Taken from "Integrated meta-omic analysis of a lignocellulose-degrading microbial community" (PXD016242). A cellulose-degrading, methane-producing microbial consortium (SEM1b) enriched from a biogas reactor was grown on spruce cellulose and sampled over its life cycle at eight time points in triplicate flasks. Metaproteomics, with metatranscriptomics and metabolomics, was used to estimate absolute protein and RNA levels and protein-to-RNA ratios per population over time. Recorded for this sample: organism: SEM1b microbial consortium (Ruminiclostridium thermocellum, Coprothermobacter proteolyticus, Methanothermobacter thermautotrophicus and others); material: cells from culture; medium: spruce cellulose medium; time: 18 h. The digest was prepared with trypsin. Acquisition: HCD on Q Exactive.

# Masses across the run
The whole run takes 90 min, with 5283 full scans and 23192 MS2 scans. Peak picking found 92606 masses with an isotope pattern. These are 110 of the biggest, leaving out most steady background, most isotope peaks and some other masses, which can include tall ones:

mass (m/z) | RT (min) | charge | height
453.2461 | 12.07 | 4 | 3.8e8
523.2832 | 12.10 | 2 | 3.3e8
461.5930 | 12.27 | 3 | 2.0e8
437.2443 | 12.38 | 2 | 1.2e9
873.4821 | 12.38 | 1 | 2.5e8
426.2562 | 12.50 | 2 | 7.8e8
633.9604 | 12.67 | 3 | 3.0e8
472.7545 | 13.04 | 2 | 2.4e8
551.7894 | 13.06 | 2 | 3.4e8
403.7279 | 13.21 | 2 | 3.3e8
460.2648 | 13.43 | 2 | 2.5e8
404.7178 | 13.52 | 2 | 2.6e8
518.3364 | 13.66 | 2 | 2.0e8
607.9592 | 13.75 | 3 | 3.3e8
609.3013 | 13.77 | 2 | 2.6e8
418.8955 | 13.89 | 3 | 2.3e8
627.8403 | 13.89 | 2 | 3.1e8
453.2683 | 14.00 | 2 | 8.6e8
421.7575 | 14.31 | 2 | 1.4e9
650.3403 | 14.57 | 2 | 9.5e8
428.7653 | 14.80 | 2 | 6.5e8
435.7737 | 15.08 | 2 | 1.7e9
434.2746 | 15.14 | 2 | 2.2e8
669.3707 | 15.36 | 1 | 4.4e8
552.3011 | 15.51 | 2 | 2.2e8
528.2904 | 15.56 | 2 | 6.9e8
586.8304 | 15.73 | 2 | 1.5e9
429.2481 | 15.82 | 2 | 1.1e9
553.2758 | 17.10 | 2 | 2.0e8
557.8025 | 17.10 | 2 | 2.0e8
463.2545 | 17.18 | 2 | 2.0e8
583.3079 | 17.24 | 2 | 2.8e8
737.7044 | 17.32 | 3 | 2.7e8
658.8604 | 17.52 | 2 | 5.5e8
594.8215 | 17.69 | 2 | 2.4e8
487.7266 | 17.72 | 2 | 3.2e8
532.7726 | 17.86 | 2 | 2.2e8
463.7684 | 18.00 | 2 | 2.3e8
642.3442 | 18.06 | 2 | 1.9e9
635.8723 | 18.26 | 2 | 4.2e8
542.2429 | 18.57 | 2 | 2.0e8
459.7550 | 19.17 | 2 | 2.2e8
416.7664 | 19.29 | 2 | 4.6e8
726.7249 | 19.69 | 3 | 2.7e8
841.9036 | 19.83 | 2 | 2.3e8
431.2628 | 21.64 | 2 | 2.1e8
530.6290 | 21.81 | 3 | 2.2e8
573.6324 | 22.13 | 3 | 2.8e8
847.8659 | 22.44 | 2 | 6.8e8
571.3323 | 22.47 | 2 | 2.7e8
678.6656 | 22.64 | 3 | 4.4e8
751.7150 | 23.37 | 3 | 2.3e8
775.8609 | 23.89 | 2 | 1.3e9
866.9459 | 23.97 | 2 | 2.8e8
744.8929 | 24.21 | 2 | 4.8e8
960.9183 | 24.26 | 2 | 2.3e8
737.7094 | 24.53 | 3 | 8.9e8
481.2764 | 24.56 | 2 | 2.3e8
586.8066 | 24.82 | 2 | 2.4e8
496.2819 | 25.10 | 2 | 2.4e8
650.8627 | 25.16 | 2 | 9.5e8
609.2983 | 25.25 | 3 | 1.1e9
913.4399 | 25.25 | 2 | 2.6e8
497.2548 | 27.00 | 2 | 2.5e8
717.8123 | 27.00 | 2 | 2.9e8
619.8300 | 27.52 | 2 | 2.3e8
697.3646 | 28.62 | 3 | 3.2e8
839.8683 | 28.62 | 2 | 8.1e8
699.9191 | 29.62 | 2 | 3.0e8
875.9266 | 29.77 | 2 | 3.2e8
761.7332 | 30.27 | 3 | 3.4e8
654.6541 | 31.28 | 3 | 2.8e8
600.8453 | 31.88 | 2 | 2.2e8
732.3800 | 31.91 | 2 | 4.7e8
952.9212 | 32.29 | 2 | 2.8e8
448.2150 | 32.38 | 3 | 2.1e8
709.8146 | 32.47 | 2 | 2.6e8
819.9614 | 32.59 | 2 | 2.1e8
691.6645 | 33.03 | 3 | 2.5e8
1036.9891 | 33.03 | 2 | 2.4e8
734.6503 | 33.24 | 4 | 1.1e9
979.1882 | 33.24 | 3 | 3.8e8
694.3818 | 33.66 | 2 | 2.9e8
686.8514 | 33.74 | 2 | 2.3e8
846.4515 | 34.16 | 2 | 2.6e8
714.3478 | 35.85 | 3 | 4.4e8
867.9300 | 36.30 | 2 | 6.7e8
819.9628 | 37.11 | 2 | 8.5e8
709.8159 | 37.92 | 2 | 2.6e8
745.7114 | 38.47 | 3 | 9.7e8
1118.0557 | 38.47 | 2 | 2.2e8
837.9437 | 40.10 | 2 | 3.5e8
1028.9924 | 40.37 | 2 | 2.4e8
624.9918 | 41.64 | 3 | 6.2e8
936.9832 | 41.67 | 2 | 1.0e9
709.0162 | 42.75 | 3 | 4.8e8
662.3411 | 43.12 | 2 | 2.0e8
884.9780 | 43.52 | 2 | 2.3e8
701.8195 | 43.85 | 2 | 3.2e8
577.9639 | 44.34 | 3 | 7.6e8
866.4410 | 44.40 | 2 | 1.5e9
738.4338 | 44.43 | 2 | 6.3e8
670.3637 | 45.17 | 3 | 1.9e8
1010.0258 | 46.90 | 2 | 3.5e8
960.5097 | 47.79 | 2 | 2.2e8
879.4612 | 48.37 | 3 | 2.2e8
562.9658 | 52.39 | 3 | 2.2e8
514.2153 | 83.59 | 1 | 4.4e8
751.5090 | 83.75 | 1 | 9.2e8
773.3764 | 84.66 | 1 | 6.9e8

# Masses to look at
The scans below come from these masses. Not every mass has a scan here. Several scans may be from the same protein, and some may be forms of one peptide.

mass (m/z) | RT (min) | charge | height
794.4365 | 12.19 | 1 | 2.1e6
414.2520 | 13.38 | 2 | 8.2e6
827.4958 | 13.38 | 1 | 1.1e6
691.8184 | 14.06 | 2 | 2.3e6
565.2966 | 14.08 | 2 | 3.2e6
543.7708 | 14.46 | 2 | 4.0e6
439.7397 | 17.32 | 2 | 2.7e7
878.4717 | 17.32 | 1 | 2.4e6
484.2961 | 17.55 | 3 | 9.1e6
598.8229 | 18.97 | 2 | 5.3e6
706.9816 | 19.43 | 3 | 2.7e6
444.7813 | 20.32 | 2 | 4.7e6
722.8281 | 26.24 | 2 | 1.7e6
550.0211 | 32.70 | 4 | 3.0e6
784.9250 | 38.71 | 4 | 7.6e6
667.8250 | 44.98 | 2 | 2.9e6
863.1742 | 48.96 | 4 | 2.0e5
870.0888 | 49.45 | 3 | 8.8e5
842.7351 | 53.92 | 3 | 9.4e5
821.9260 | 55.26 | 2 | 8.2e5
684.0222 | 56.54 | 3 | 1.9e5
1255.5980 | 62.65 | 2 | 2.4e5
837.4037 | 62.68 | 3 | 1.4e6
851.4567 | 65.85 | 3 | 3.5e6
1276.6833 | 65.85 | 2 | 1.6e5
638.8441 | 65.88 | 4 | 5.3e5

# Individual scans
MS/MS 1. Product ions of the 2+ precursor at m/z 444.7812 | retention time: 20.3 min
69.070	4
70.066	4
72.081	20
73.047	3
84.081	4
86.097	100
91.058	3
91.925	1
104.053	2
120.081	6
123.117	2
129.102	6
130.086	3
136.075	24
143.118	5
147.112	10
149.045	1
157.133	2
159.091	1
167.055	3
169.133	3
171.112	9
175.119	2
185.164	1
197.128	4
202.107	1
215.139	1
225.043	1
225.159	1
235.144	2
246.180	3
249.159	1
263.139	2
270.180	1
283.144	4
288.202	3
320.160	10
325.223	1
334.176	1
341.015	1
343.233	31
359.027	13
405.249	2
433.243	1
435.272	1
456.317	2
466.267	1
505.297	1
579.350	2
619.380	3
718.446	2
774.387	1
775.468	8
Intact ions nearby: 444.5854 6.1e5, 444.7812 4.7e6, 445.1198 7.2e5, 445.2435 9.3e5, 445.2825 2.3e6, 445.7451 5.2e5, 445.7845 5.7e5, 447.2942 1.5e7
Interpretation: IGVYIPVK
P(correct): 99%
Peak annotations: 147.112 (y1+); 246.180 (y2+); 343.233 (y3+); 456.317 (y4+); 619.380 (y5+); 718.446 (y6+); 775.468 (y7+); 171.112 (b2+); 270.180 (b3+); 433.243 (b4+); 129.102 (y1-H2O+); 130.086 (y1-NH3+); 325.223 (y3-H2O+); 143.118 (a2+); 405.249 (a4+); 169.133 (int. PV-CO); 197.128 (int. PV); 235.144 (int. VY-CO); 263.139 (int. VY); 320.160 (int. GVY); 70.066 (immonium P); 72.081 (immonium V); 84.081 (immonium K-NH3); 86.097 (immonium L/I); 136.075 (immonium Y)

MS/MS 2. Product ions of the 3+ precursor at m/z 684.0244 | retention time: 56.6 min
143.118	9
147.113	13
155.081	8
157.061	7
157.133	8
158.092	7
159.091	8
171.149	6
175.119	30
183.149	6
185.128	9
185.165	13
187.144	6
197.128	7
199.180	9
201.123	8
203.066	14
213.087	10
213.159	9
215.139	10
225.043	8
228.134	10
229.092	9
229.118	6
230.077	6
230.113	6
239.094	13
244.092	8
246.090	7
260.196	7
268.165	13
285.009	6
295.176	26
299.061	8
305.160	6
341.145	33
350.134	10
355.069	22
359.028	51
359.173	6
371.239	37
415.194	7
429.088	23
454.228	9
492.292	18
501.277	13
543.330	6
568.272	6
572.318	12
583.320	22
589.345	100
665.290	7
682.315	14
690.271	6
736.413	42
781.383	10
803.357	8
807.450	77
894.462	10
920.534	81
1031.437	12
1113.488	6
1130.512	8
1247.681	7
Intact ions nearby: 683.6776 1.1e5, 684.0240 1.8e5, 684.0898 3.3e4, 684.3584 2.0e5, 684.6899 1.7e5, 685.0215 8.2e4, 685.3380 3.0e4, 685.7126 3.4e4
Interpretation: unknown

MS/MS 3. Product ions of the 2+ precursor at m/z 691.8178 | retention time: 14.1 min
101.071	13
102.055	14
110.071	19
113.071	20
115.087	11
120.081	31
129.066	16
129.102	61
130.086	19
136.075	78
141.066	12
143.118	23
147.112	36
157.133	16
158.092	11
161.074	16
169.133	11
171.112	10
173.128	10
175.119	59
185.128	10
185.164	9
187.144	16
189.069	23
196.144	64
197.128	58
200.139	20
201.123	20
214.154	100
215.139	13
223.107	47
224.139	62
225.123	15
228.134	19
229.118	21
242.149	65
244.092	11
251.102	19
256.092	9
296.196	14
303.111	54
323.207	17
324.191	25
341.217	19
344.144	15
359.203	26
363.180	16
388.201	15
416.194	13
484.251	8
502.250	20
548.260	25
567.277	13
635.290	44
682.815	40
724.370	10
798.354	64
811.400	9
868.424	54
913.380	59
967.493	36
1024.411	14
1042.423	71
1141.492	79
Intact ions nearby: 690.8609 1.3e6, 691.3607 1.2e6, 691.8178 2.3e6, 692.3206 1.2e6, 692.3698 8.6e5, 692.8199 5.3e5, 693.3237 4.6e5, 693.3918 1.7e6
Interpretation: QLVEDYSGQGMR
P(correct): 90%
Peak annotations: 175.119 (y1+); 363.180 (y3+); 548.260 (y5+); 635.290 (y6+); 798.354 (y7+); 913.380 (y8+); 1042.423 (y9+); 1141.492 (y10+); 242.149 (b2+); 341.217 (b3+); 158.092 (y1-NH3+); 1024.411 (y9-H2O+); 224.139 (b2-H2O+); 225.123 (b2-NH3+); 323.207 (b3-H2O+); 324.191 (b3-NH3+); 567.277 (b5-H2O+); 101.071 (a1+); 214.154 (a2+); 682.815 (precursor-H2O++); 161.074 (int. GM-CO); 189.069 (int. GM); 201.123 (int. VE-CO); 223.107 (int. YS-CO); 229.118 (int. VE); 251.102 (int. YS); 344.144 (int. VED); 102.055 (immonium E); 136.075 (immonium Y)

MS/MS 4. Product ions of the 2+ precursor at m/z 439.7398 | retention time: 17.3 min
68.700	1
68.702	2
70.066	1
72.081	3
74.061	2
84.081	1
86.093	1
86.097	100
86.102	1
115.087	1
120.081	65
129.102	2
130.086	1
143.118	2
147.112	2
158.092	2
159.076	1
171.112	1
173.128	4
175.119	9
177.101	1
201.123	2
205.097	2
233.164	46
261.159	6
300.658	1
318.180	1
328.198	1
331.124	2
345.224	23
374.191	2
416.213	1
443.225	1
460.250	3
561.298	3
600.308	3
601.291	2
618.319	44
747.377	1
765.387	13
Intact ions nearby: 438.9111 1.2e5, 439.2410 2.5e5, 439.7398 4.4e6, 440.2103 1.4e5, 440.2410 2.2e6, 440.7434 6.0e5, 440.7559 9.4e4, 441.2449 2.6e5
Interpretation: LFGTDGIR
P(correct): 99%
Peak annotations: 175.119 (y1+); 345.224 (y3+); 460.250 (y4+); 561.298 (y5+); 618.319 (y6+); 765.387 (y7+); 261.159 (b2+); 318.180 (b3+); 158.092 (y1-NH3+); 328.198 (y3-NH3+); 443.225 (y4-NH3+); 600.308 (y6-H2O+); 601.291 (y6-NH3+); 300.658 (y6-H2O++); 747.377 (y7-H2O+); 374.191 (y7-H2O++); 233.164 (a2+); 143.118 (int. GI-CO); 159.076 (int. GT); 171.112 (int. GI); 177.101 (int. FG-CO); 205.097 (int. FG); 331.124 (int. GTDG); 74.061 (immonium T); 86.097 (immonium L/I); 120.081 (immonium F)

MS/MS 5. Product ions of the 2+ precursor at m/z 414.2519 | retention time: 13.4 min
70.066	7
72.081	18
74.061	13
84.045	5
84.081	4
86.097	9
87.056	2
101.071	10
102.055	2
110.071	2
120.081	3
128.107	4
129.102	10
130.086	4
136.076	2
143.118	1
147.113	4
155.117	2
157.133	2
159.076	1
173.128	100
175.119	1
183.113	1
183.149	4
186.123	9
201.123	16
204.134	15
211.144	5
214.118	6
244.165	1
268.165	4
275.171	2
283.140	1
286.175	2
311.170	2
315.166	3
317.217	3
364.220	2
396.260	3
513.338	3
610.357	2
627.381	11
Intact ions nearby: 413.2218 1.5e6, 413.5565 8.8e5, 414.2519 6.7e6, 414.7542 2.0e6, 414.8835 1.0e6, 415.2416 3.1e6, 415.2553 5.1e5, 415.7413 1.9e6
Interpretation: TVNVPLGK
P(correct): 99%
Peak annotations: 147.113 (y1+); 204.134 (y2+); 317.217 (y3+); 513.338 (y5+); 627.381 (y6+); 201.123 (b2+); 315.166 (b3+); 129.102 (y1-H2O+); 130.086 (y1-NH3+); 186.123 (y2-H2O+); 396.260 (y4-H2O+); 610.357 (y6-NH3+); 183.113 (b2-H2O+); 74.061 (a1+); 173.128 (a2+); 183.149 (int. PL-CO); 211.144 (int. PL); 214.118 (int. VN); 268.165 (int. PLG); 311.170 (int. NVP); 70.066 (immonium P); 72.081 (immonium V); 84.081 (immonium K-NH3); 86.097 (immonium L/I); 87.056 (immonium N)

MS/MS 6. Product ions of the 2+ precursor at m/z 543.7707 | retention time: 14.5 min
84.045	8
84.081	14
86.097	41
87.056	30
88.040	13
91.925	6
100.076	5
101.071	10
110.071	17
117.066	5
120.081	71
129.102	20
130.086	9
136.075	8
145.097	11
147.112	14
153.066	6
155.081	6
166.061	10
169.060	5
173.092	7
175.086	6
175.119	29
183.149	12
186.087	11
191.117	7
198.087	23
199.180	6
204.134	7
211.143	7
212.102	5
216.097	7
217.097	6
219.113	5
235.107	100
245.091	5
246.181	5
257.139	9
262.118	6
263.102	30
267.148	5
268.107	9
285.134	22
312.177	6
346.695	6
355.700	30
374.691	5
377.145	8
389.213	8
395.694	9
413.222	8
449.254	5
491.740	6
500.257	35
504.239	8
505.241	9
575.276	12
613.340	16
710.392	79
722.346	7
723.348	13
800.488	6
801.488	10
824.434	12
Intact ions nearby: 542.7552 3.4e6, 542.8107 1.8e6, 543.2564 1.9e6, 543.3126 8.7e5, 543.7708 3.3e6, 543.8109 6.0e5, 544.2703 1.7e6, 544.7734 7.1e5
Interpretation: DFNPLSTHR
P(correct): 99%
Peak annotations: 175.119 (y1+); 312.177 (y2+); 413.222 (y3+); 500.257 (y4+); 613.340 (y5+); 710.392 (y6+); 355.700 (y6++); 824.434 (y7+); 263.102 (b2+); 377.145 (b3+); 346.695 (y6-H2O++); 245.091 (b2-H2O+); 88.040 (a1+); 235.107 (a2+); 183.149 (int. PL-CO); 211.143 (int. PL); 212.102 (int. NP); 262.118 (int. FN); 86.097 (immonium L/I); 87.056 (immonium N); 110.071 (immonium H); 120.081 (immonium F)
Likely interfering peptide: GSAFFADGQGK, 2+, precursor 542.76. Ions: 147.112 (y1+); 204.134 (y2+); 216.097 (b3+); 389.213 (y4+); 504.239 (y5+); 575.276 (y6+); 722.346 (y7+)

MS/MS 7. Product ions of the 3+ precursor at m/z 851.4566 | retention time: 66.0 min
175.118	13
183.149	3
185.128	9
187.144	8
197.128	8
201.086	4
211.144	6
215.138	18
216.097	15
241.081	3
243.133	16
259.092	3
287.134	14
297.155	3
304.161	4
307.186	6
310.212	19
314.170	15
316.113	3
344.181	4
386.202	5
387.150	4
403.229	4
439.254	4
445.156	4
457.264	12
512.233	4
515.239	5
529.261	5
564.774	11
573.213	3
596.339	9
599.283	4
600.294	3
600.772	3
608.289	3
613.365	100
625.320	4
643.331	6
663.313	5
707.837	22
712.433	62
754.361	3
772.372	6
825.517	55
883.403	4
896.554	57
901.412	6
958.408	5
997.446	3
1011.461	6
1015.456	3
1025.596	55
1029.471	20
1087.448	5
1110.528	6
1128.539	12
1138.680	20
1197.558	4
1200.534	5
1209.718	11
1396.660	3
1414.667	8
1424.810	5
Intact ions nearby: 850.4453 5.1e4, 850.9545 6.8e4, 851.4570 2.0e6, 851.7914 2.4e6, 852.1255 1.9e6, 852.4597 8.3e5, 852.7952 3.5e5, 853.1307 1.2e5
Interpretation: ITIEGEEEQVSQALEAIVPLVER
P(correct): 99%
Peak annotations: 175.118 (y1+); 304.161 (y2+); 403.229 (y3+); 613.365 (y5+); 307.186 (y5++); 712.433 (y6+); 825.517 (y7+); 896.554 (y8+); 1025.596 (y9+); 1138.680 (y10+); 1209.718 (y11+); 1424.810 (y13+); 215.138 (b2+); 457.264 (b4+); 643.331 (b6+); 772.372 (b7+); 901.412 (b8+); 1029.471 (b9+); 1128.539 (b10+); 1414.667 (b13+); 287.134 (y2-NH3+); 386.202 (y3-NH3+); 596.339 (y5-NH3+); 197.128 (b2-H2O+); 310.212 (b3-H2O+); 439.254 (b4-H2O+); 625.320 (b6-H2O+); 754.361 (b7-H2O+); 883.403 (b8-H2O+); 1011.461 (b9-H2O+); 1110.528 (b10-H2O+); 1197.558 (b11-H2O+); 1396.660 (b13-H2O+); 187.144 (a2+); 183.149 (int. PL-CO); 185.128 (int. AL); 201.086 (int. EA); 211.144 (int. PL); 216.097 (int. SQ); 241.081 (int. EE-H2O); 243.133 (int. IE); 259.092 (int. EE); 314.170 (int. ALE); 316.113 (int. EGE); 344.181 (int. TIE); 387.150 (int. EEQ); 445.156 (int. EGEE)

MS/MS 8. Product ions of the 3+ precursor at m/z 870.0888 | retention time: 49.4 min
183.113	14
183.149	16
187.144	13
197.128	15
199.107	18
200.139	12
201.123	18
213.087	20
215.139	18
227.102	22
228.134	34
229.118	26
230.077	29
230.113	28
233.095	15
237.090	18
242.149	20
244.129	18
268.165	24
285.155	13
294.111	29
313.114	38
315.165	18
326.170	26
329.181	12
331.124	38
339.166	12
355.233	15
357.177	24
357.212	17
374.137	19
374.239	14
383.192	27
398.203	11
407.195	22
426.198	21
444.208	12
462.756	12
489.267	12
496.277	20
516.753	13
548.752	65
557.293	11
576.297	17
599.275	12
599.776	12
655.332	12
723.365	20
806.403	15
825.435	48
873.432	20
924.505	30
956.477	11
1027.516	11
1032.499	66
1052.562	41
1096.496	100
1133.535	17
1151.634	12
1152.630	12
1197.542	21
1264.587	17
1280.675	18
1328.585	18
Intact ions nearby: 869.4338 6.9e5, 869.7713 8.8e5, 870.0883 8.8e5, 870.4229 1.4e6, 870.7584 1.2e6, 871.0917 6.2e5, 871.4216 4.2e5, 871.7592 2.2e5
Interpretation: unidentified

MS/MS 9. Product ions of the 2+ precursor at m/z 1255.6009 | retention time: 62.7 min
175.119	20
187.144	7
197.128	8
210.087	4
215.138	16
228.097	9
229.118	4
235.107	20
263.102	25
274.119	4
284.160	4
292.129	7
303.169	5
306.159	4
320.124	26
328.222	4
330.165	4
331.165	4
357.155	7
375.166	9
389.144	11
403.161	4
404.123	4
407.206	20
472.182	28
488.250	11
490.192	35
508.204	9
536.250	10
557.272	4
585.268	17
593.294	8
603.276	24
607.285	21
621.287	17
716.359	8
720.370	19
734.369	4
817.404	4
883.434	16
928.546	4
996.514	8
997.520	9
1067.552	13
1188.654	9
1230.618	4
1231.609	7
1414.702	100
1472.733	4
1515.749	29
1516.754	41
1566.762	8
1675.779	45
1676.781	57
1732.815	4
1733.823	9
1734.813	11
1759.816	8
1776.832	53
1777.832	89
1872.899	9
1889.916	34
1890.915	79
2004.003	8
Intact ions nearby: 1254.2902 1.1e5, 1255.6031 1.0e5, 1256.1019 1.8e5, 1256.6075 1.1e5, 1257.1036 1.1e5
Interpretation: DFGSTILTC[+57.0215]TPSYALYIAETMR
P(correct): 99%
Peak annotations: 175.119 (y1+); 306.159 (y2+); 407.206 (y3+); 536.250 (y4+); 607.285 (y5+); 720.370 (y6+); 883.434 (y7+); 996.514 (y8+); 1067.552 (y9+); 1230.618 (y10+); 1414.702 (y12+); 1515.749 (y13+); 1675.779 (y14+); 1776.832 (y15+); 1889.916 (y16+); 263.102 (b2+); 320.124 (b3+); 508.204 (b5+); 621.287 (b6+); 734.369 (b7+); 1759.816 (y15-NH3+); 1872.899 (y16-NH3+); 389.144 (b4-H2O+); 490.192 (b5-H2O+); 603.276 (b6-H2O+); 716.359 (b7-H2O+); 817.404 (b8-H2O+); 235.107 (a2+); 292.129 (a3+); 593.294 (a6+); 187.144 (int. TI-CO); 197.128 (int. TI-H2O); 215.138 (int. TI); 328.222 (int. TIL); 375.166 (int. LTC[+57.0215]); 488.250 (int. ILTC[+57.0215]); 997.520 (y8+ M+1); 1516.754 (y13+ M+1); 1676.781 (y14+ M+1); 1777.832 (y15+ M+1)

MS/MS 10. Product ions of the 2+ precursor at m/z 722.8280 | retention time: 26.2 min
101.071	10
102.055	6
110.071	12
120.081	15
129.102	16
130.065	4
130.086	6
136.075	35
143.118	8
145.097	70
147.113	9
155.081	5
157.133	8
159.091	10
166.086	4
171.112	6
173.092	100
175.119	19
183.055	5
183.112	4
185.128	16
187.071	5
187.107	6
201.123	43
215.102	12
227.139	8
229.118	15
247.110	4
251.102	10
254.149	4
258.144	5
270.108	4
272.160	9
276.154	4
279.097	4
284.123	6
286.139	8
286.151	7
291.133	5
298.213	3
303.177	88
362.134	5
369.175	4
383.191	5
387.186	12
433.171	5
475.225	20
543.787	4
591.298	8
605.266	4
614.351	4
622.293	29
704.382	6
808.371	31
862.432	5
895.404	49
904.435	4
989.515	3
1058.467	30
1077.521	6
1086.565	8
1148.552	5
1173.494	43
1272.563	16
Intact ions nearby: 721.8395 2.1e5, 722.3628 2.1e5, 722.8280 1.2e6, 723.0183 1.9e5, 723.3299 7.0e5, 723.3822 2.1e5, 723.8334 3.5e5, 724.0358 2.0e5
Interpretation: TAVDYSWFGDQR
P(correct): 99%
Peak annotations: 175.119 (y1+); 303.177 (y2+); 475.225 (y4+); 622.293 (y5+); 808.371 (y6+); 895.404 (y7+); 1058.467 (y8+); 1173.494 (y9+); 1272.563 (y10+); 173.092 (b2+); 272.160 (b3+); 387.186 (b4+); 286.151 (y2-NH3+); 605.266 (y5-NH3+); 155.081 (b2-H2O+); 254.149 (b3-H2O+); 369.175 (b4-H2O+); 145.097 (a2+); 143.118 (int. AV-CO); 171.112 (int. AV); 187.107 (int. VD-CO); 215.102 (int. VD); 251.102 (int. YS); 279.097 (int. DY); 286.139 (int. AVD); 101.071 (immonium Q); 120.081 (immonium F); 136.075 (immonium Y); 159.091 (immonium W)

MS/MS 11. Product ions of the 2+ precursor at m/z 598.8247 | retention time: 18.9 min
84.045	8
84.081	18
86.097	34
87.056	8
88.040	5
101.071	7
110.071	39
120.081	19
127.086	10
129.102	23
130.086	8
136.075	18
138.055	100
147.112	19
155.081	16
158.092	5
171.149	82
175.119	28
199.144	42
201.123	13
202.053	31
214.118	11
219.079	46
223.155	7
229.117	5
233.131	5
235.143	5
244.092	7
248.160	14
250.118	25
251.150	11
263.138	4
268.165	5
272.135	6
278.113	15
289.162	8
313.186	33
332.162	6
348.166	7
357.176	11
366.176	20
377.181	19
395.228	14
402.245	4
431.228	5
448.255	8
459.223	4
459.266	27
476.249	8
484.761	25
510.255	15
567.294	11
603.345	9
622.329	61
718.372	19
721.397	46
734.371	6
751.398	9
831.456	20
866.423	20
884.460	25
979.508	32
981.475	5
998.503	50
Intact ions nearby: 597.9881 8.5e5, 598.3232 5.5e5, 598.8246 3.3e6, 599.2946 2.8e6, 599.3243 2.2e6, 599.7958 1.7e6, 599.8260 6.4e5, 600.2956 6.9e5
Interpretation: VVNYVYGLGGR
P(correct): 99%
Peak annotations: 175.119 (y1+); 289.162 (y3+); 402.245 (y4+); 459.266 (y5+); 622.329 (y6+); 721.397 (y7+); 884.460 (y8+); 998.503 (y9+); 199.144 (b2+); 313.186 (b3+); 476.249 (b4+); 158.092 (y1-NH3+); 272.135 (y3-NH3+); 981.475 (y9-NH3+); 459.223 (b4-NH3+); 171.149 (a2+); 448.255 (a4+); 377.181 (int. VNY); 86.097 (immonium L/I); 87.056 (immonium N); 136.075 (immonium Y)

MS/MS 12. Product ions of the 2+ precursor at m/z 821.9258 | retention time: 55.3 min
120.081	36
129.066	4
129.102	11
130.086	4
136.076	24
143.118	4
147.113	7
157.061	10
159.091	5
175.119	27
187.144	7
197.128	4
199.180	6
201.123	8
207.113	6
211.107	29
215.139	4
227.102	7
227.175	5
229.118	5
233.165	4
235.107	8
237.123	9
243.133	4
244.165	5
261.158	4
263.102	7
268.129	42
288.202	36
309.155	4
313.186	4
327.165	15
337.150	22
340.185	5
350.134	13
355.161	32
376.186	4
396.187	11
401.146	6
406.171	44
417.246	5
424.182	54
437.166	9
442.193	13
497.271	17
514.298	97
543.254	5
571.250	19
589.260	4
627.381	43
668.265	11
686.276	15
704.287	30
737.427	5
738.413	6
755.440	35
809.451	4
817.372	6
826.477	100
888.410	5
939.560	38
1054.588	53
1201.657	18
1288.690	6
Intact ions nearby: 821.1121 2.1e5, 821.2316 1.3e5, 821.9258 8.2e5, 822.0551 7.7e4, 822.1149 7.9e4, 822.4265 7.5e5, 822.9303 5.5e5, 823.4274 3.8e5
Interpretation: LN[-17.0265]GSSFDIAQLPELR
P(correct): 75%
Alternatives: something else (confidence 25%)
Peak annotations: 175.119 (y1+); 288.202 (y2+); 417.246 (y3+); 514.298 (y4+); 627.381 (y5+); 755.440 (y6+); 826.477 (y7+); 939.560 (y8+); 1054.588 (y9+); 1201.657 (y10+); 1288.690 (y11+); 211.107 (b2+); 268.129 (b3+); 355.161 (b4+); 442.193 (b5+); 589.260 (b6+); 704.287 (b7+); 817.372 (b8+); 888.410 (b9+); 497.271 (y4-NH3+); 737.427 (y6-H2O+); 738.413 (y6-NH3+); 809.451 (y7-NH3+); 337.150 (b4-H2O+); 424.182 (b5-H2O+); 571.250 (b6-H2O+); 686.276 (b7-H2O+); 327.165 (a4+); 201.123 (int. DI-CO); 207.113 (int. SF-CO); 215.139 (int. EL-CO); 227.102 (int. PE); 229.118 (int. DI); 235.107 (int. SF); 243.133 (int. EL); 263.102 (int. FD); 313.186 (int. IAQ); 340.185 (int. LPE); 350.134 (int. SFD); 376.186 (int. FDI); 437.166 (int. SSFD); 120.081 (immonium F)

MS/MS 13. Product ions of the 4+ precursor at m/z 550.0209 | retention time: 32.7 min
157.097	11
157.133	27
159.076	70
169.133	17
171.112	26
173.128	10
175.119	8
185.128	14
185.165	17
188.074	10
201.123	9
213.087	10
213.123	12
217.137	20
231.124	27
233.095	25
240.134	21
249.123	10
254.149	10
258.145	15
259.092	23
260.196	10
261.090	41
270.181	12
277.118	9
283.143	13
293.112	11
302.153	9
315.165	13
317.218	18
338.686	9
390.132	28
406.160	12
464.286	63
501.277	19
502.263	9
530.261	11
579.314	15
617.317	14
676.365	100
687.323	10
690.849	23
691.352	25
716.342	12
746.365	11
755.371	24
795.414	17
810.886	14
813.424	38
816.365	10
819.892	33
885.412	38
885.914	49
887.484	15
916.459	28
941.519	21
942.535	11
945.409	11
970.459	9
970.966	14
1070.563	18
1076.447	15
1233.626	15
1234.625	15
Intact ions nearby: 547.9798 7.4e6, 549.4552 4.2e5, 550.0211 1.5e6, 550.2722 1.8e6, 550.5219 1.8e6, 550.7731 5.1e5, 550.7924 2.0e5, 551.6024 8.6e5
Interpretation: SAVGIMEEFYEKHPDFGLK
P(correct): 99%
Peak annotations: 260.196 (y2+); 317.218 (y3+); 464.286 (y4+); 579.314 (y5+); 676.365 (y6+); 338.686 (y6++); 813.424 (y7+); 941.519 (y8+); 1070.563 (y9+); 1233.626 (y10+); 617.317 (y10++); 690.849 (y11++); 755.371 (y12++); 819.892 (y13++); 885.412 (y14++); 970.459 (y16++); 159.076 (b2+); 258.145 (b3+); 315.165 (b4+); 795.414 (y7-H2O+); 746.365 (y12-H2O++); 810.886 (y13-H2O++); 240.134 (b3-H2O+); 157.097 (int. VG); 171.112 (int. AV); 213.087 (int. PD); 233.095 (int. ME-CO); 249.123 (int. EF-CO); 259.092 (int. EE); 261.090 (int. ME); 270.181 (int. VGI); 277.118 (int. EF); 293.112 (int. YE); 302.153 (int. GIM); 390.132 (int. MEE); 406.160 (int. EEF); 530.261 (int. PDFGL); 691.352 (y11++ M+1); 885.914 (y14++ M+1); 970.966 (y16++ M+1); 1234.625 (y10+ M+1)

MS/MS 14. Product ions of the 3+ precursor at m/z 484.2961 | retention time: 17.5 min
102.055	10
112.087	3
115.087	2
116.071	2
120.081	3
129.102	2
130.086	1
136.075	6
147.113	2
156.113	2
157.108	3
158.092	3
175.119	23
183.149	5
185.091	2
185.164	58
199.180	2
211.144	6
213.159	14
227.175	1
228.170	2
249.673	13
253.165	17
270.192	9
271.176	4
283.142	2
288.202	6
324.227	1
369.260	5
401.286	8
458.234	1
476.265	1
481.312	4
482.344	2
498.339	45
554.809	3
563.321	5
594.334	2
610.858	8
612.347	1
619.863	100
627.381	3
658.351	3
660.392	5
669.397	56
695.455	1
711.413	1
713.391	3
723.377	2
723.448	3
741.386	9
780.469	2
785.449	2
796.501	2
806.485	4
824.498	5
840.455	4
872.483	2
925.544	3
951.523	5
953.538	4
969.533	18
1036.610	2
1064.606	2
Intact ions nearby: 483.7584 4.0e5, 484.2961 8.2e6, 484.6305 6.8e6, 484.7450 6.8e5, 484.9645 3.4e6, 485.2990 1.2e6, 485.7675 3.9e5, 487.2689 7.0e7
Interpretation: IVLRPSGTEPLLR
P(correct): 99%
Peak annotations: 175.119 (y1+); 288.202 (y2+); 401.286 (y3+); 498.339 (y4+); 249.673 (y4++); 627.381 (y5+); 785.449 (y7+); 872.483 (y8+); 969.533 (y9+); 563.321 (y10++); 619.863 (y11++); 669.397 (y12++); 213.159 (b2+); 482.344 (b4+); 723.448 (b7+); 824.498 (b8+); 953.538 (b9+); 157.108 (y1-H2O+); 158.092 (y1-NH3+); 270.192 (y2-H2O+); 271.176 (y2-NH3+); 481.312 (y4-NH3+); 951.523 (y9-H2O+); 476.265 (y9-H2O++); 554.809 (y10-NH3++); 610.858 (y11-H2O++); 660.392 (y12-H2O++); 806.485 (b8-H2O+); 185.164 (a2+); 695.455 (a7+); 796.501 (a8+); 925.544 (a9+); 183.149 (int. PL-CO); 185.091 (int. PS); 199.180 (int. LL-CO); 211.144 (int. PL); 227.175 (int. LL); 324.227 (int. PLL); 369.260 (int. VLR); 102.055 (immonium E); 112.087 (immonium R-NH3)

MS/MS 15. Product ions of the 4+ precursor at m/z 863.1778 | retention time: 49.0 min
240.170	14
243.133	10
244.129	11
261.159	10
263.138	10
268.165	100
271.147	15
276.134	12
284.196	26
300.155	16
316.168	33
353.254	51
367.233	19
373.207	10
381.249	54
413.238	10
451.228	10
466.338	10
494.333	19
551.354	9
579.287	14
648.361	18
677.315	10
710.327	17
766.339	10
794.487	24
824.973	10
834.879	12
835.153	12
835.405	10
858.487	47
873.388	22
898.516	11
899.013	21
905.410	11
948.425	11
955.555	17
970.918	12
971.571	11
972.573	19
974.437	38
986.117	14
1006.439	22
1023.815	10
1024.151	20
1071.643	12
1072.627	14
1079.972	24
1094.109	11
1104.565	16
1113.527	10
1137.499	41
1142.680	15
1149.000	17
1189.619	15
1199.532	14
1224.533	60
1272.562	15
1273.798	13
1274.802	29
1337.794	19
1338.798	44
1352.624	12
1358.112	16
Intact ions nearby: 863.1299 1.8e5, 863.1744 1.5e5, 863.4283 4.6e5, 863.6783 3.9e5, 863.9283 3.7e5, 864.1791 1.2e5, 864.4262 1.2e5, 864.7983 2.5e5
Interpretation: LPGIIIEGLFTHFASADEADKSYTYMQFER
P(correct): 99%
Peak annotations: 451.228 (y3+); 579.287 (y4+); 710.327 (y5+); 873.388 (y6+); 974.437 (y7+); 1137.499 (y8+); 1224.533 (y9+); 1352.624 (y10+); 970.918 (y16++); 1006.439 (y17++); 1079.972 (y18++); 1272.562 (y21++); 905.410 (y23+++); 948.425 (y24+++); 986.117 (y25+++); 1023.815 (y26+++); 268.165 (b3+); 381.249 (b4+); 494.333 (b5+); 1104.565 (b21-H2O++); 240.170 (a3+); 353.254 (a4+); 466.338 (a5+); 243.133 (int. IE); 244.129 (int. DK); 261.159 (int. LF); 276.134 (int. QF); 284.196 (int. GII); 300.155 (int. IEG); 413.238 (int. IIEG); 1024.151 (y26+++ M+1)

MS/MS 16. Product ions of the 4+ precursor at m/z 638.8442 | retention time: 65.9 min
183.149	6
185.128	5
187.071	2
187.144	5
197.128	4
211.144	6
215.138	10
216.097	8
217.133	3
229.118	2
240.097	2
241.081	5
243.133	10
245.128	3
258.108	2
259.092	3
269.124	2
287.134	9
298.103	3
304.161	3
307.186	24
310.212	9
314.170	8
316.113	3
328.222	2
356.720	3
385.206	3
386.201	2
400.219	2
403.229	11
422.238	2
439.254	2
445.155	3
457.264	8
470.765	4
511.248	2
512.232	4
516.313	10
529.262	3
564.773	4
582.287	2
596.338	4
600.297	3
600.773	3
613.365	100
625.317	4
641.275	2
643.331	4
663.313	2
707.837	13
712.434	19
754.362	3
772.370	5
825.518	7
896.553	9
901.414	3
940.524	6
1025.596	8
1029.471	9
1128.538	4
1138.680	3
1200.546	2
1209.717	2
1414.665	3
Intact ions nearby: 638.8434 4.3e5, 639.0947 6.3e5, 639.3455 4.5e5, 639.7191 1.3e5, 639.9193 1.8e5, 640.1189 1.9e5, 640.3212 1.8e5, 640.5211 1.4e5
The same neutral mass as scan 7, at another charge and at about the same time. The peaks in common include scan 7's y5+, y5++, y6+, y7+, y8+, y9+, y10+ and y11+.
Interpretation: ITIEGEEEQVSQALEAIVPLVER
P(correct): 99%
Peak annotations: 304.161 (y2+); 403.229 (y3+); 516.313 (y4+); 613.365 (y5+); 307.186 (y5++); 712.434 (y6+); 356.720 (y6++); 825.518 (y7+); 896.553 (y8+); 1025.596 (y9+); 1138.680 (y10+); 1209.717 (y11+); 215.138 (b2+); 328.222 (b3+); 457.264 (b4+); 643.331 (b6+); 772.370 (b7+); 901.414 (b8+); 1029.471 (b9+); 1128.538 (b10+); 1414.665 (b13+); 287.134 (y2-NH3+); 386.201 (y3-NH3+); 596.338 (y5-NH3+); 197.128 (b2-H2O+); 310.212 (b3-H2O+); 439.254 (b4-H2O+); 625.317 (b6-H2O+); 754.362 (b7-H2O+); 187.144 (a2+); 183.149 (int. PL-CO); 185.128 (int. AL); 187.071 (int. EG); 211.144 (int. PL); 216.097 (int. SQ); 229.118 (int. VE); 240.097 (int. EQ-H2O); 241.081 (int. EE-H2O); 243.133 (int. IE); 258.108 (int. EQ); 259.092 (int. EE); 298.103 (int. EGE-H2O); 314.170 (int. ALE); 316.113 (int. EGE); 385.206 (int. ALEA); 400.219 (int. SQAL); 445.155 (int. EGEE)

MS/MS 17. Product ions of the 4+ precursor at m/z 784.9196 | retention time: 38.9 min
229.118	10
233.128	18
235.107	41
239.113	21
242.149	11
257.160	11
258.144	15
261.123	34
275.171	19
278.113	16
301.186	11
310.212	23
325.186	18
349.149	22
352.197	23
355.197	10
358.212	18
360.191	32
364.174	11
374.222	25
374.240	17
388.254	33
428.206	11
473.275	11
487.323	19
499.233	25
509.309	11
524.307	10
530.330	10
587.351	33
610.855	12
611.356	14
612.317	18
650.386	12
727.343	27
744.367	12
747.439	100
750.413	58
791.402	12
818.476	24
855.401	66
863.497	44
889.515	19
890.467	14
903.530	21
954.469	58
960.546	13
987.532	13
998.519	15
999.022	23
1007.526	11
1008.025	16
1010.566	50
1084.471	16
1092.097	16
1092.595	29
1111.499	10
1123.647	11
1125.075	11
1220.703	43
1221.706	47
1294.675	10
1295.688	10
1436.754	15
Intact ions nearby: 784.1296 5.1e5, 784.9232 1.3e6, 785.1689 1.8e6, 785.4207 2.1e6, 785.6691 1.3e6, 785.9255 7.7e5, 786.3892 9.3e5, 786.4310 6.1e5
Interpretation: THLM[+15.9949]LDQVPLVVDVAHGATYAAAPYVLQK
P(correct): 99%
Peak annotations: 275.171 (y2+); 388.254 (y3+); 487.323 (y4+); 650.386 (y5+); 747.439 (y6+); 374.222 (y6++); 818.476 (y7+); 889.515 (y8+); 960.546 (y9+); 1295.688 (y12+); 1092.097 (y21++); 239.113 (b2+); 352.197 (b3+); 499.233 (b4+); 612.317 (b5+); 727.343 (b6+); 364.174 (b6++); 855.401 (b7+); 428.206 (b7++); 954.469 (b8+); 1007.526 (b19++); 257.160 (y2-H2O+); 258.144 (y2-NH3+); 791.402 (b7-CH4SO+); 890.467 (b8-CH4SO+); 998.519 (b19-H2O++); 229.118 (int. LD); 233.128 (int. PY-CO); 235.107 (int. YA); 242.149 (int. LQ); 261.123 (int. PY); 310.212 (int. VPL); 325.186 (int. QVP); 360.191 (int. PYV); 473.275 (int. PYVL); 524.307 (int. PLVVD); 999.022 (b19-H2O++ M+1); 1008.025 (b19++ M+1); 1092.595 (y21++ M+1)

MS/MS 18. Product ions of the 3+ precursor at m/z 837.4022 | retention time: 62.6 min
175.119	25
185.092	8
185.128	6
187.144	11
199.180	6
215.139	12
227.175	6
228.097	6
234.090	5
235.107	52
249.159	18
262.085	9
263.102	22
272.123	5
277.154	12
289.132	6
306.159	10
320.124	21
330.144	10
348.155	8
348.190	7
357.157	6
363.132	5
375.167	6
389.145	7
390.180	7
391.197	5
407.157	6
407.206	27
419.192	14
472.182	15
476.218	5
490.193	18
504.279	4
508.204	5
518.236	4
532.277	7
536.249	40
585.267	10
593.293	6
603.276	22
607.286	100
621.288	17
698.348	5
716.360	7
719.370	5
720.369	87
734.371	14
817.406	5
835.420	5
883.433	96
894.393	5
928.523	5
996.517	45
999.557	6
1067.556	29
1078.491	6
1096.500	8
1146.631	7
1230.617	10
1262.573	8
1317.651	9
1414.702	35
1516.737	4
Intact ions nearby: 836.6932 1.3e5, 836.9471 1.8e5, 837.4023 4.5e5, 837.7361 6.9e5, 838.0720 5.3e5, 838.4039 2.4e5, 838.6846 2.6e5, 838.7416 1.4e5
Same neutral mass as scan 9, in a different charge state and at about the same time. Recurring here: scan 9's y4+, y5+, y6+, y7+, y8+, y9+, y10+ and y12+.
Interpretation: DFGSTILTC[+57.0215]TPSYALYIAETMR
P(correct): 99%
Peak annotations: 175.119 (y1+); 306.159 (y2+); 407.206 (y3+); 536.249 (y4+); 607.286 (y5+); 720.369 (y6+); 883.433 (y7+); 996.517 (y8+); 1067.556 (y9+); 1230.617 (y10+); 1317.651 (y11+); 1414.702 (y12+); 263.102 (b2+); 320.124 (b3+); 407.157 (b4+); 508.204 (b5+); 621.288 (b6+); 734.371 (b7+); 835.420 (b8+); 1096.500 (b10+); 289.132 (y2-NH3+); 390.180 (y3-NH3+); 518.236 (y4-H2O+); 389.145 (b4-H2O+); 490.193 (b5-H2O+); 603.276 (b6-H2O+); 716.360 (b7-H2O+); 817.406 (b8-H2O+); 1078.491 (b10-H2O+); 1262.573 (b12-H2O+); 235.107 (a2+); 593.293 (a6+); 185.092 (int. PS); 185.128 (int. AL); 187.144 (int. TI-CO); 199.180 (int. IL-CO); 215.139 (int. TI); 227.175 (int. IL); 234.090 (int. TC[+57.0215]-CO); 249.159 (int. LY-CO); 262.085 (int. TC[+57.0215]); 277.154 (int. LY); 330.144 (int. PSY-H2O); 348.155 (int. PSY); 348.190 (int. YAL); 357.157 (int. LTC[+57.0215]-H2O); 363.132 (int. TC[+57.0215]T); 375.167 (int. LTC[+57.0215]); 419.192 (int. PSYA); 476.218 (int. LTC[+57.0215]T); 532.277 (int. PSYAL)

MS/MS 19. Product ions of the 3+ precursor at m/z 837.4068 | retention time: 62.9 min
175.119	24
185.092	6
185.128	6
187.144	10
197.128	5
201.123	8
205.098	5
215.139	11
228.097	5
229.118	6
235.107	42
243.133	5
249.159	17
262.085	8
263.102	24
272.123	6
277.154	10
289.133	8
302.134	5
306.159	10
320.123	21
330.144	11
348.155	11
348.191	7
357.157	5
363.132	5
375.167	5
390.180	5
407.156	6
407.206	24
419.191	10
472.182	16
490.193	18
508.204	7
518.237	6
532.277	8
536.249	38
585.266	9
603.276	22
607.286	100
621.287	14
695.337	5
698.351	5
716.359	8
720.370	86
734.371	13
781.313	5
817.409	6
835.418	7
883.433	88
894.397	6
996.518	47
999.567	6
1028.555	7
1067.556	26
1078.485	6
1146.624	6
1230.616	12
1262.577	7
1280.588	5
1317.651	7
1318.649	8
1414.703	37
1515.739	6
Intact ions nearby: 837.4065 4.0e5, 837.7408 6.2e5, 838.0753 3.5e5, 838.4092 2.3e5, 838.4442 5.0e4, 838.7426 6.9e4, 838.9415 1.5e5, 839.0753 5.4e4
The same neutral mass as scan 9, in a different charge state and at about the same time. Recurring here: scan 9's y5+, y6+, y7+, y8+, y9+, y10+, y12+ and y13+.
Interpretation: DFGSTILTC[+57.0215]TPSYALYIAETMR
P(correct): 99%
Peak annotations: 175.119 (y1+); 306.159 (y2+); 407.206 (y3+); 536.249 (y4+); 607.286 (y5+); 720.370 (y6+); 883.433 (y7+); 996.518 (y8+); 1067.556 (y9+); 1230.616 (y10+); 1317.651 (y11+); 1414.703 (y12+); 1515.739 (y13+); 263.102 (b2+); 320.123 (b3+); 407.156 (b4+); 508.204 (b5+); 621.287 (b6+); 734.371 (b7+); 835.418 (b8+); 1280.588 (b12+); 289.133 (y2-NH3+); 390.180 (y3-NH3+); 518.237 (y4-H2O+); 490.193 (b5-H2O+); 603.276 (b6-H2O+); 716.359 (b7-H2O+); 817.409 (b8-H2O+); 1078.485 (b10-H2O+); 1262.577 (b12-H2O+); 235.107 (a2+); 185.092 (int. PS); 185.128 (int. AL); 187.144 (int. TI-CO); 197.128 (int. TI-H2O); 205.098 (int. FG); 215.139 (int. TI); 249.159 (int. LY-CO); 262.085 (int. TC[+57.0215]); 277.154 (int. LY); 302.134 (int. AET); 330.144 (int. PSY-H2O); 348.155 (int. PSY); 348.191 (int. YAL); 357.157 (int. LTC[+57.0215]-H2O); 363.132 (int. TC[+57.0215]T); 375.167 (int. LTC[+57.0215]); 419.191 (int. PSYA); 532.277 (int. PSYAL); 695.337 (int. PSYALY); 1318.649 (y11+ M+1)

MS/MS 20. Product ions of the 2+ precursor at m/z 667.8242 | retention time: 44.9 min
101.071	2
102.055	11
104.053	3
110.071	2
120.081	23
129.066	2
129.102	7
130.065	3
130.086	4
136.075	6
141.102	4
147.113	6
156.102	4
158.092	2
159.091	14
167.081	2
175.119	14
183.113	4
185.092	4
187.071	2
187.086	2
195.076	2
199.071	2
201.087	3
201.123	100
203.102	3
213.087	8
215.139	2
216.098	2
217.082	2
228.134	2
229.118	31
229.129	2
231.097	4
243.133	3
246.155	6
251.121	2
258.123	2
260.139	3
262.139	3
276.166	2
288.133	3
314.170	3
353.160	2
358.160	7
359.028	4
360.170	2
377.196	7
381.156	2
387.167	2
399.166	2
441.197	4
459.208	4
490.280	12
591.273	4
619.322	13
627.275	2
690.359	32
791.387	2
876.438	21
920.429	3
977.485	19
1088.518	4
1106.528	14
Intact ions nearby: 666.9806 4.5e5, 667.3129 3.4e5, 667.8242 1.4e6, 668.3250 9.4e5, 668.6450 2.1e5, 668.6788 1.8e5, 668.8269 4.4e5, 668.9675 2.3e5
Interpretation: DIETWAEIMAR
P(correct): 99%
Peak annotations: 175.119 (y1+); 246.155 (y2+); 377.196 (y3+); 490.280 (y4+); 619.322 (y5+); 690.359 (y6+); 876.438 (y7+); 977.485 (y8+); 1106.528 (y9+); 229.118 (b2+); 358.160 (b3+); 459.208 (b4+); 158.092 (y1-NH3+); 229.129 (y2-NH3+); 360.170 (y3-NH3+); 1088.518 (y9-H2O+); 441.197 (b4-H2O+); 627.275 (b5-H2O+); 201.123 (a2+); 201.087 (int. AE); 203.102 (int. ET-CO); 213.087 (int. ET-H2O); 215.139 (int. IE-CO); 231.097 (int. ET); 243.133 (int. IE); 258.123 (int. WA); 260.139 (int. TW-CO); 288.133 (int. TW); 314.170 (int. AEI); 387.167 (int. WAE); 102.055 (immonium E); 104.053 (immonium M); 159.091 (immonium W)

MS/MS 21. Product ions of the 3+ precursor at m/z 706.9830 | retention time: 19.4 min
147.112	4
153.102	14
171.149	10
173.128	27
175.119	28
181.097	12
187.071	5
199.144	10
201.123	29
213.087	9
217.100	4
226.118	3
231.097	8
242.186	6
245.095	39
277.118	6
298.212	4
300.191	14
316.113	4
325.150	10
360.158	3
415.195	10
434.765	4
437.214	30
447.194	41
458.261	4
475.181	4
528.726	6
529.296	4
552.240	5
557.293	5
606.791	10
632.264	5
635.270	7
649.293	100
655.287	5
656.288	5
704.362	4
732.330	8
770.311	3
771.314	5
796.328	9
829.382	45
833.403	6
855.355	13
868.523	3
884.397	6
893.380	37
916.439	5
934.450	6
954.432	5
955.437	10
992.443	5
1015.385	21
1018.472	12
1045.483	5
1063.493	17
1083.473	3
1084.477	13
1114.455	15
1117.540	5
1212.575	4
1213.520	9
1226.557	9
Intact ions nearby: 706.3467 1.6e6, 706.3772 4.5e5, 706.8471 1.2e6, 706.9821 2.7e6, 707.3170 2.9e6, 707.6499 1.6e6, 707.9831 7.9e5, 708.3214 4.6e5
Interpretation: no confident match

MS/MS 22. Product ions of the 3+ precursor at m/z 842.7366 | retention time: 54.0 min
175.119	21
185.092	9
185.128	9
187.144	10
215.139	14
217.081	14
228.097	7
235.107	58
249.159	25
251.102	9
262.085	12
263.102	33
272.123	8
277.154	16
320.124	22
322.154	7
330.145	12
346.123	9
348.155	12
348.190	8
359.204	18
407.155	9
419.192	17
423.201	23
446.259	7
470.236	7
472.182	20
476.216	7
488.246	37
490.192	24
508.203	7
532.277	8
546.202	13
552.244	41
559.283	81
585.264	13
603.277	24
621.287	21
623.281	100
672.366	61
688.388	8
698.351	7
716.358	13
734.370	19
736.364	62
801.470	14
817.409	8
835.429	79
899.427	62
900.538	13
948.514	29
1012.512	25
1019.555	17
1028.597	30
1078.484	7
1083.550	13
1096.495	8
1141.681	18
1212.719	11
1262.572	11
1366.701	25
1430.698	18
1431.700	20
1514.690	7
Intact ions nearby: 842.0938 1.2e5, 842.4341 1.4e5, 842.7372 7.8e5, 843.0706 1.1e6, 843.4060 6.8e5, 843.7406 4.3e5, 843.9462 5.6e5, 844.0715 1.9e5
Against scan 19, the neutral mass is about 15.99 Da heavier. The peaks in common include that scan's b2+, b3+, b4+, b5+, b6+, b7+ and y1+. Moved by the same mass: that scan's y2+ to 322.154, y3+ to 423.201, y4+ to 552.244, y5+ to 623.281, y6+ to 736.364.
Interpretation: DFGSTILTC[+57.0215]TPSYALYIAETM[+15.9949]R
P(correct): 99%
Peak annotations: 175.119 (y1+); 322.154 (y2+); 423.201 (y3+); 552.244 (y4+); 623.281 (y5+); 736.364 (y6+); 899.427 (y7+); 1012.512 (y8+); 1083.550 (y9+); 1430.698 (y12+); 263.102 (b2+); 320.124 (b3+); 407.155 (b4+); 508.203 (b5+); 621.287 (b6+); 734.370 (b7+); 1096.495 (b10+); 1514.690 (b14+); 359.204 (y3-CH4SO+); 488.246 (y4-CH4SO+); 559.283 (y5-CH4SO+); 672.366 (y6-CH4SO+); 835.429 (y7-CH4SO+); 948.514 (y8-CH4SO+); 1019.555 (y9-CH4SO+); 1366.701 (y12-CH4SO+); 490.192 (b5-H2O+); 603.277 (b6-H2O+); 716.358 (b7-H2O+); 817.409 (b8-H2O+); 1078.484 (b10-H2O+); 1262.572 (b12-H2O+); 235.107 (a2+); 185.092 (int. PS); 185.128 (int. AL); 187.144 (int. TI-CO); 215.139 (int. TI); 249.159 (int. LY-CO); 251.102 (int. SY); 262.085 (int. TC[+57.0215]); 277.154 (int. LY); 330.145 (int. PSY-H2O); 348.155 (int. PSY); 348.190 (int. YAL); 419.192 (int. PSYA); 476.216 (int. LTC[+57.0215]T); 532.277 (int. PSYAL); 1431.700 (y12+ M+1)

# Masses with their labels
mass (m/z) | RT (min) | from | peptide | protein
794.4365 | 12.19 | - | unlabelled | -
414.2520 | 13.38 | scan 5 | TVNVPLGK | glmM
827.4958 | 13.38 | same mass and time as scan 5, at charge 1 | TVNVPLGK | glmM
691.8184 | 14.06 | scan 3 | QLVEDYSGQGMR | glmM
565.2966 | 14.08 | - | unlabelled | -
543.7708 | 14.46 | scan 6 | DFNPLSTHR | Polysaccharide deacetylase (A3DBT7)
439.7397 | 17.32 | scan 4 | LFGTDGIR | glmM
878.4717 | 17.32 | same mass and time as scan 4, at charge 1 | LFGTDGIR | glmM
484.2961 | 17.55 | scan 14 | IVLRPSGTEPLLR | glmM
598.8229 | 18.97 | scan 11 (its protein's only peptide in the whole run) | VVNYVYGLGGR | porA (rests on one peptide)
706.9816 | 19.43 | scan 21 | unlabelled | -
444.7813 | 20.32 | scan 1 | IGVYIPVK | Alanine racemase (A3DIW7)
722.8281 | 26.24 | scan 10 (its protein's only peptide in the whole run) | TAVDYSWFGDQR | celA (rests on one peptide)
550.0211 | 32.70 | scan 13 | SAVGIMEEFYEKHPDFGLK | Polysaccharide deacetylase (A3DBT7)
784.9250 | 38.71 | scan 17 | THLM[+15.9949]LDQVPLVVDVAHGATYAAAPYVLQK | glmM
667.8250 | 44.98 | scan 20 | DIETWAEIMAR | paaK
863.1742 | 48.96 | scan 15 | LPGIIIEGLFTHFASADEADKSYTYMQFER | Alanine racemase (A3DIW7)
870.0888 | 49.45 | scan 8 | unlabelled | -
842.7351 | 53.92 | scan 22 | DFGSTILTC[+57.0215]TPSYALYIAETM[+15.9949]R | paaK
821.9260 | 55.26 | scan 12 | LN[-17.0265]GSSFDIAQLPELR (uncertain) | glmM, if the peptide is right
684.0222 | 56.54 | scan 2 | unlabelled | -
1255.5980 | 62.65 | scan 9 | DFGSTILTC[+57.0215]TPSYALYIAETMR | paaK
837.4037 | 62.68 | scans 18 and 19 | DFGSTILTC[+57.0215]TPSYALYIAETMR | paaK
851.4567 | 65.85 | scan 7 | ITIEGEEEQVSQALEAIVPLVER | glmM
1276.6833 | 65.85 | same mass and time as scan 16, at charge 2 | ITIEGEEEQVSQALEAIVPLVER | glmM
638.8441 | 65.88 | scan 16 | ITIEGEEEQVSQALEAIVPLVER | glmM

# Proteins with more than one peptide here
- Scans 1 and 15: 2 peptides of Alanine racemase (Cthe_2697, A3DIW7, Acetivibrio thermocellus). These scans cover residues 158-187 and 198-205 of its 391 residues.
- Scans 3, 4, 5, 7, 14, 16 and 17: 6 peptides of Phosphoglucosamine mutase (glmM, B5Y9E8, Coprothermobacter proteolyticus). These scans cover residues 4-11, 167-195, 373-380 and 397-444 of its 448 residues. Scan 12 may belong here too.
- Scans 6 and 13: 2 peptides of Polysaccharide deacetylase (Cthe_0175, A3DBT7, Acetivibrio thermocellus). These scans cover residues 174-192 and 312-320 of its 378 residues.
- Scans 9, 18, 19, 20 and 22: 2 peptides of Phenylacetate-coenzyme A ligase (paaK, L7VIC2, Thermoclostridium stercorarium). These scans cover residues 107-117 and 173-194 of its 435 residues.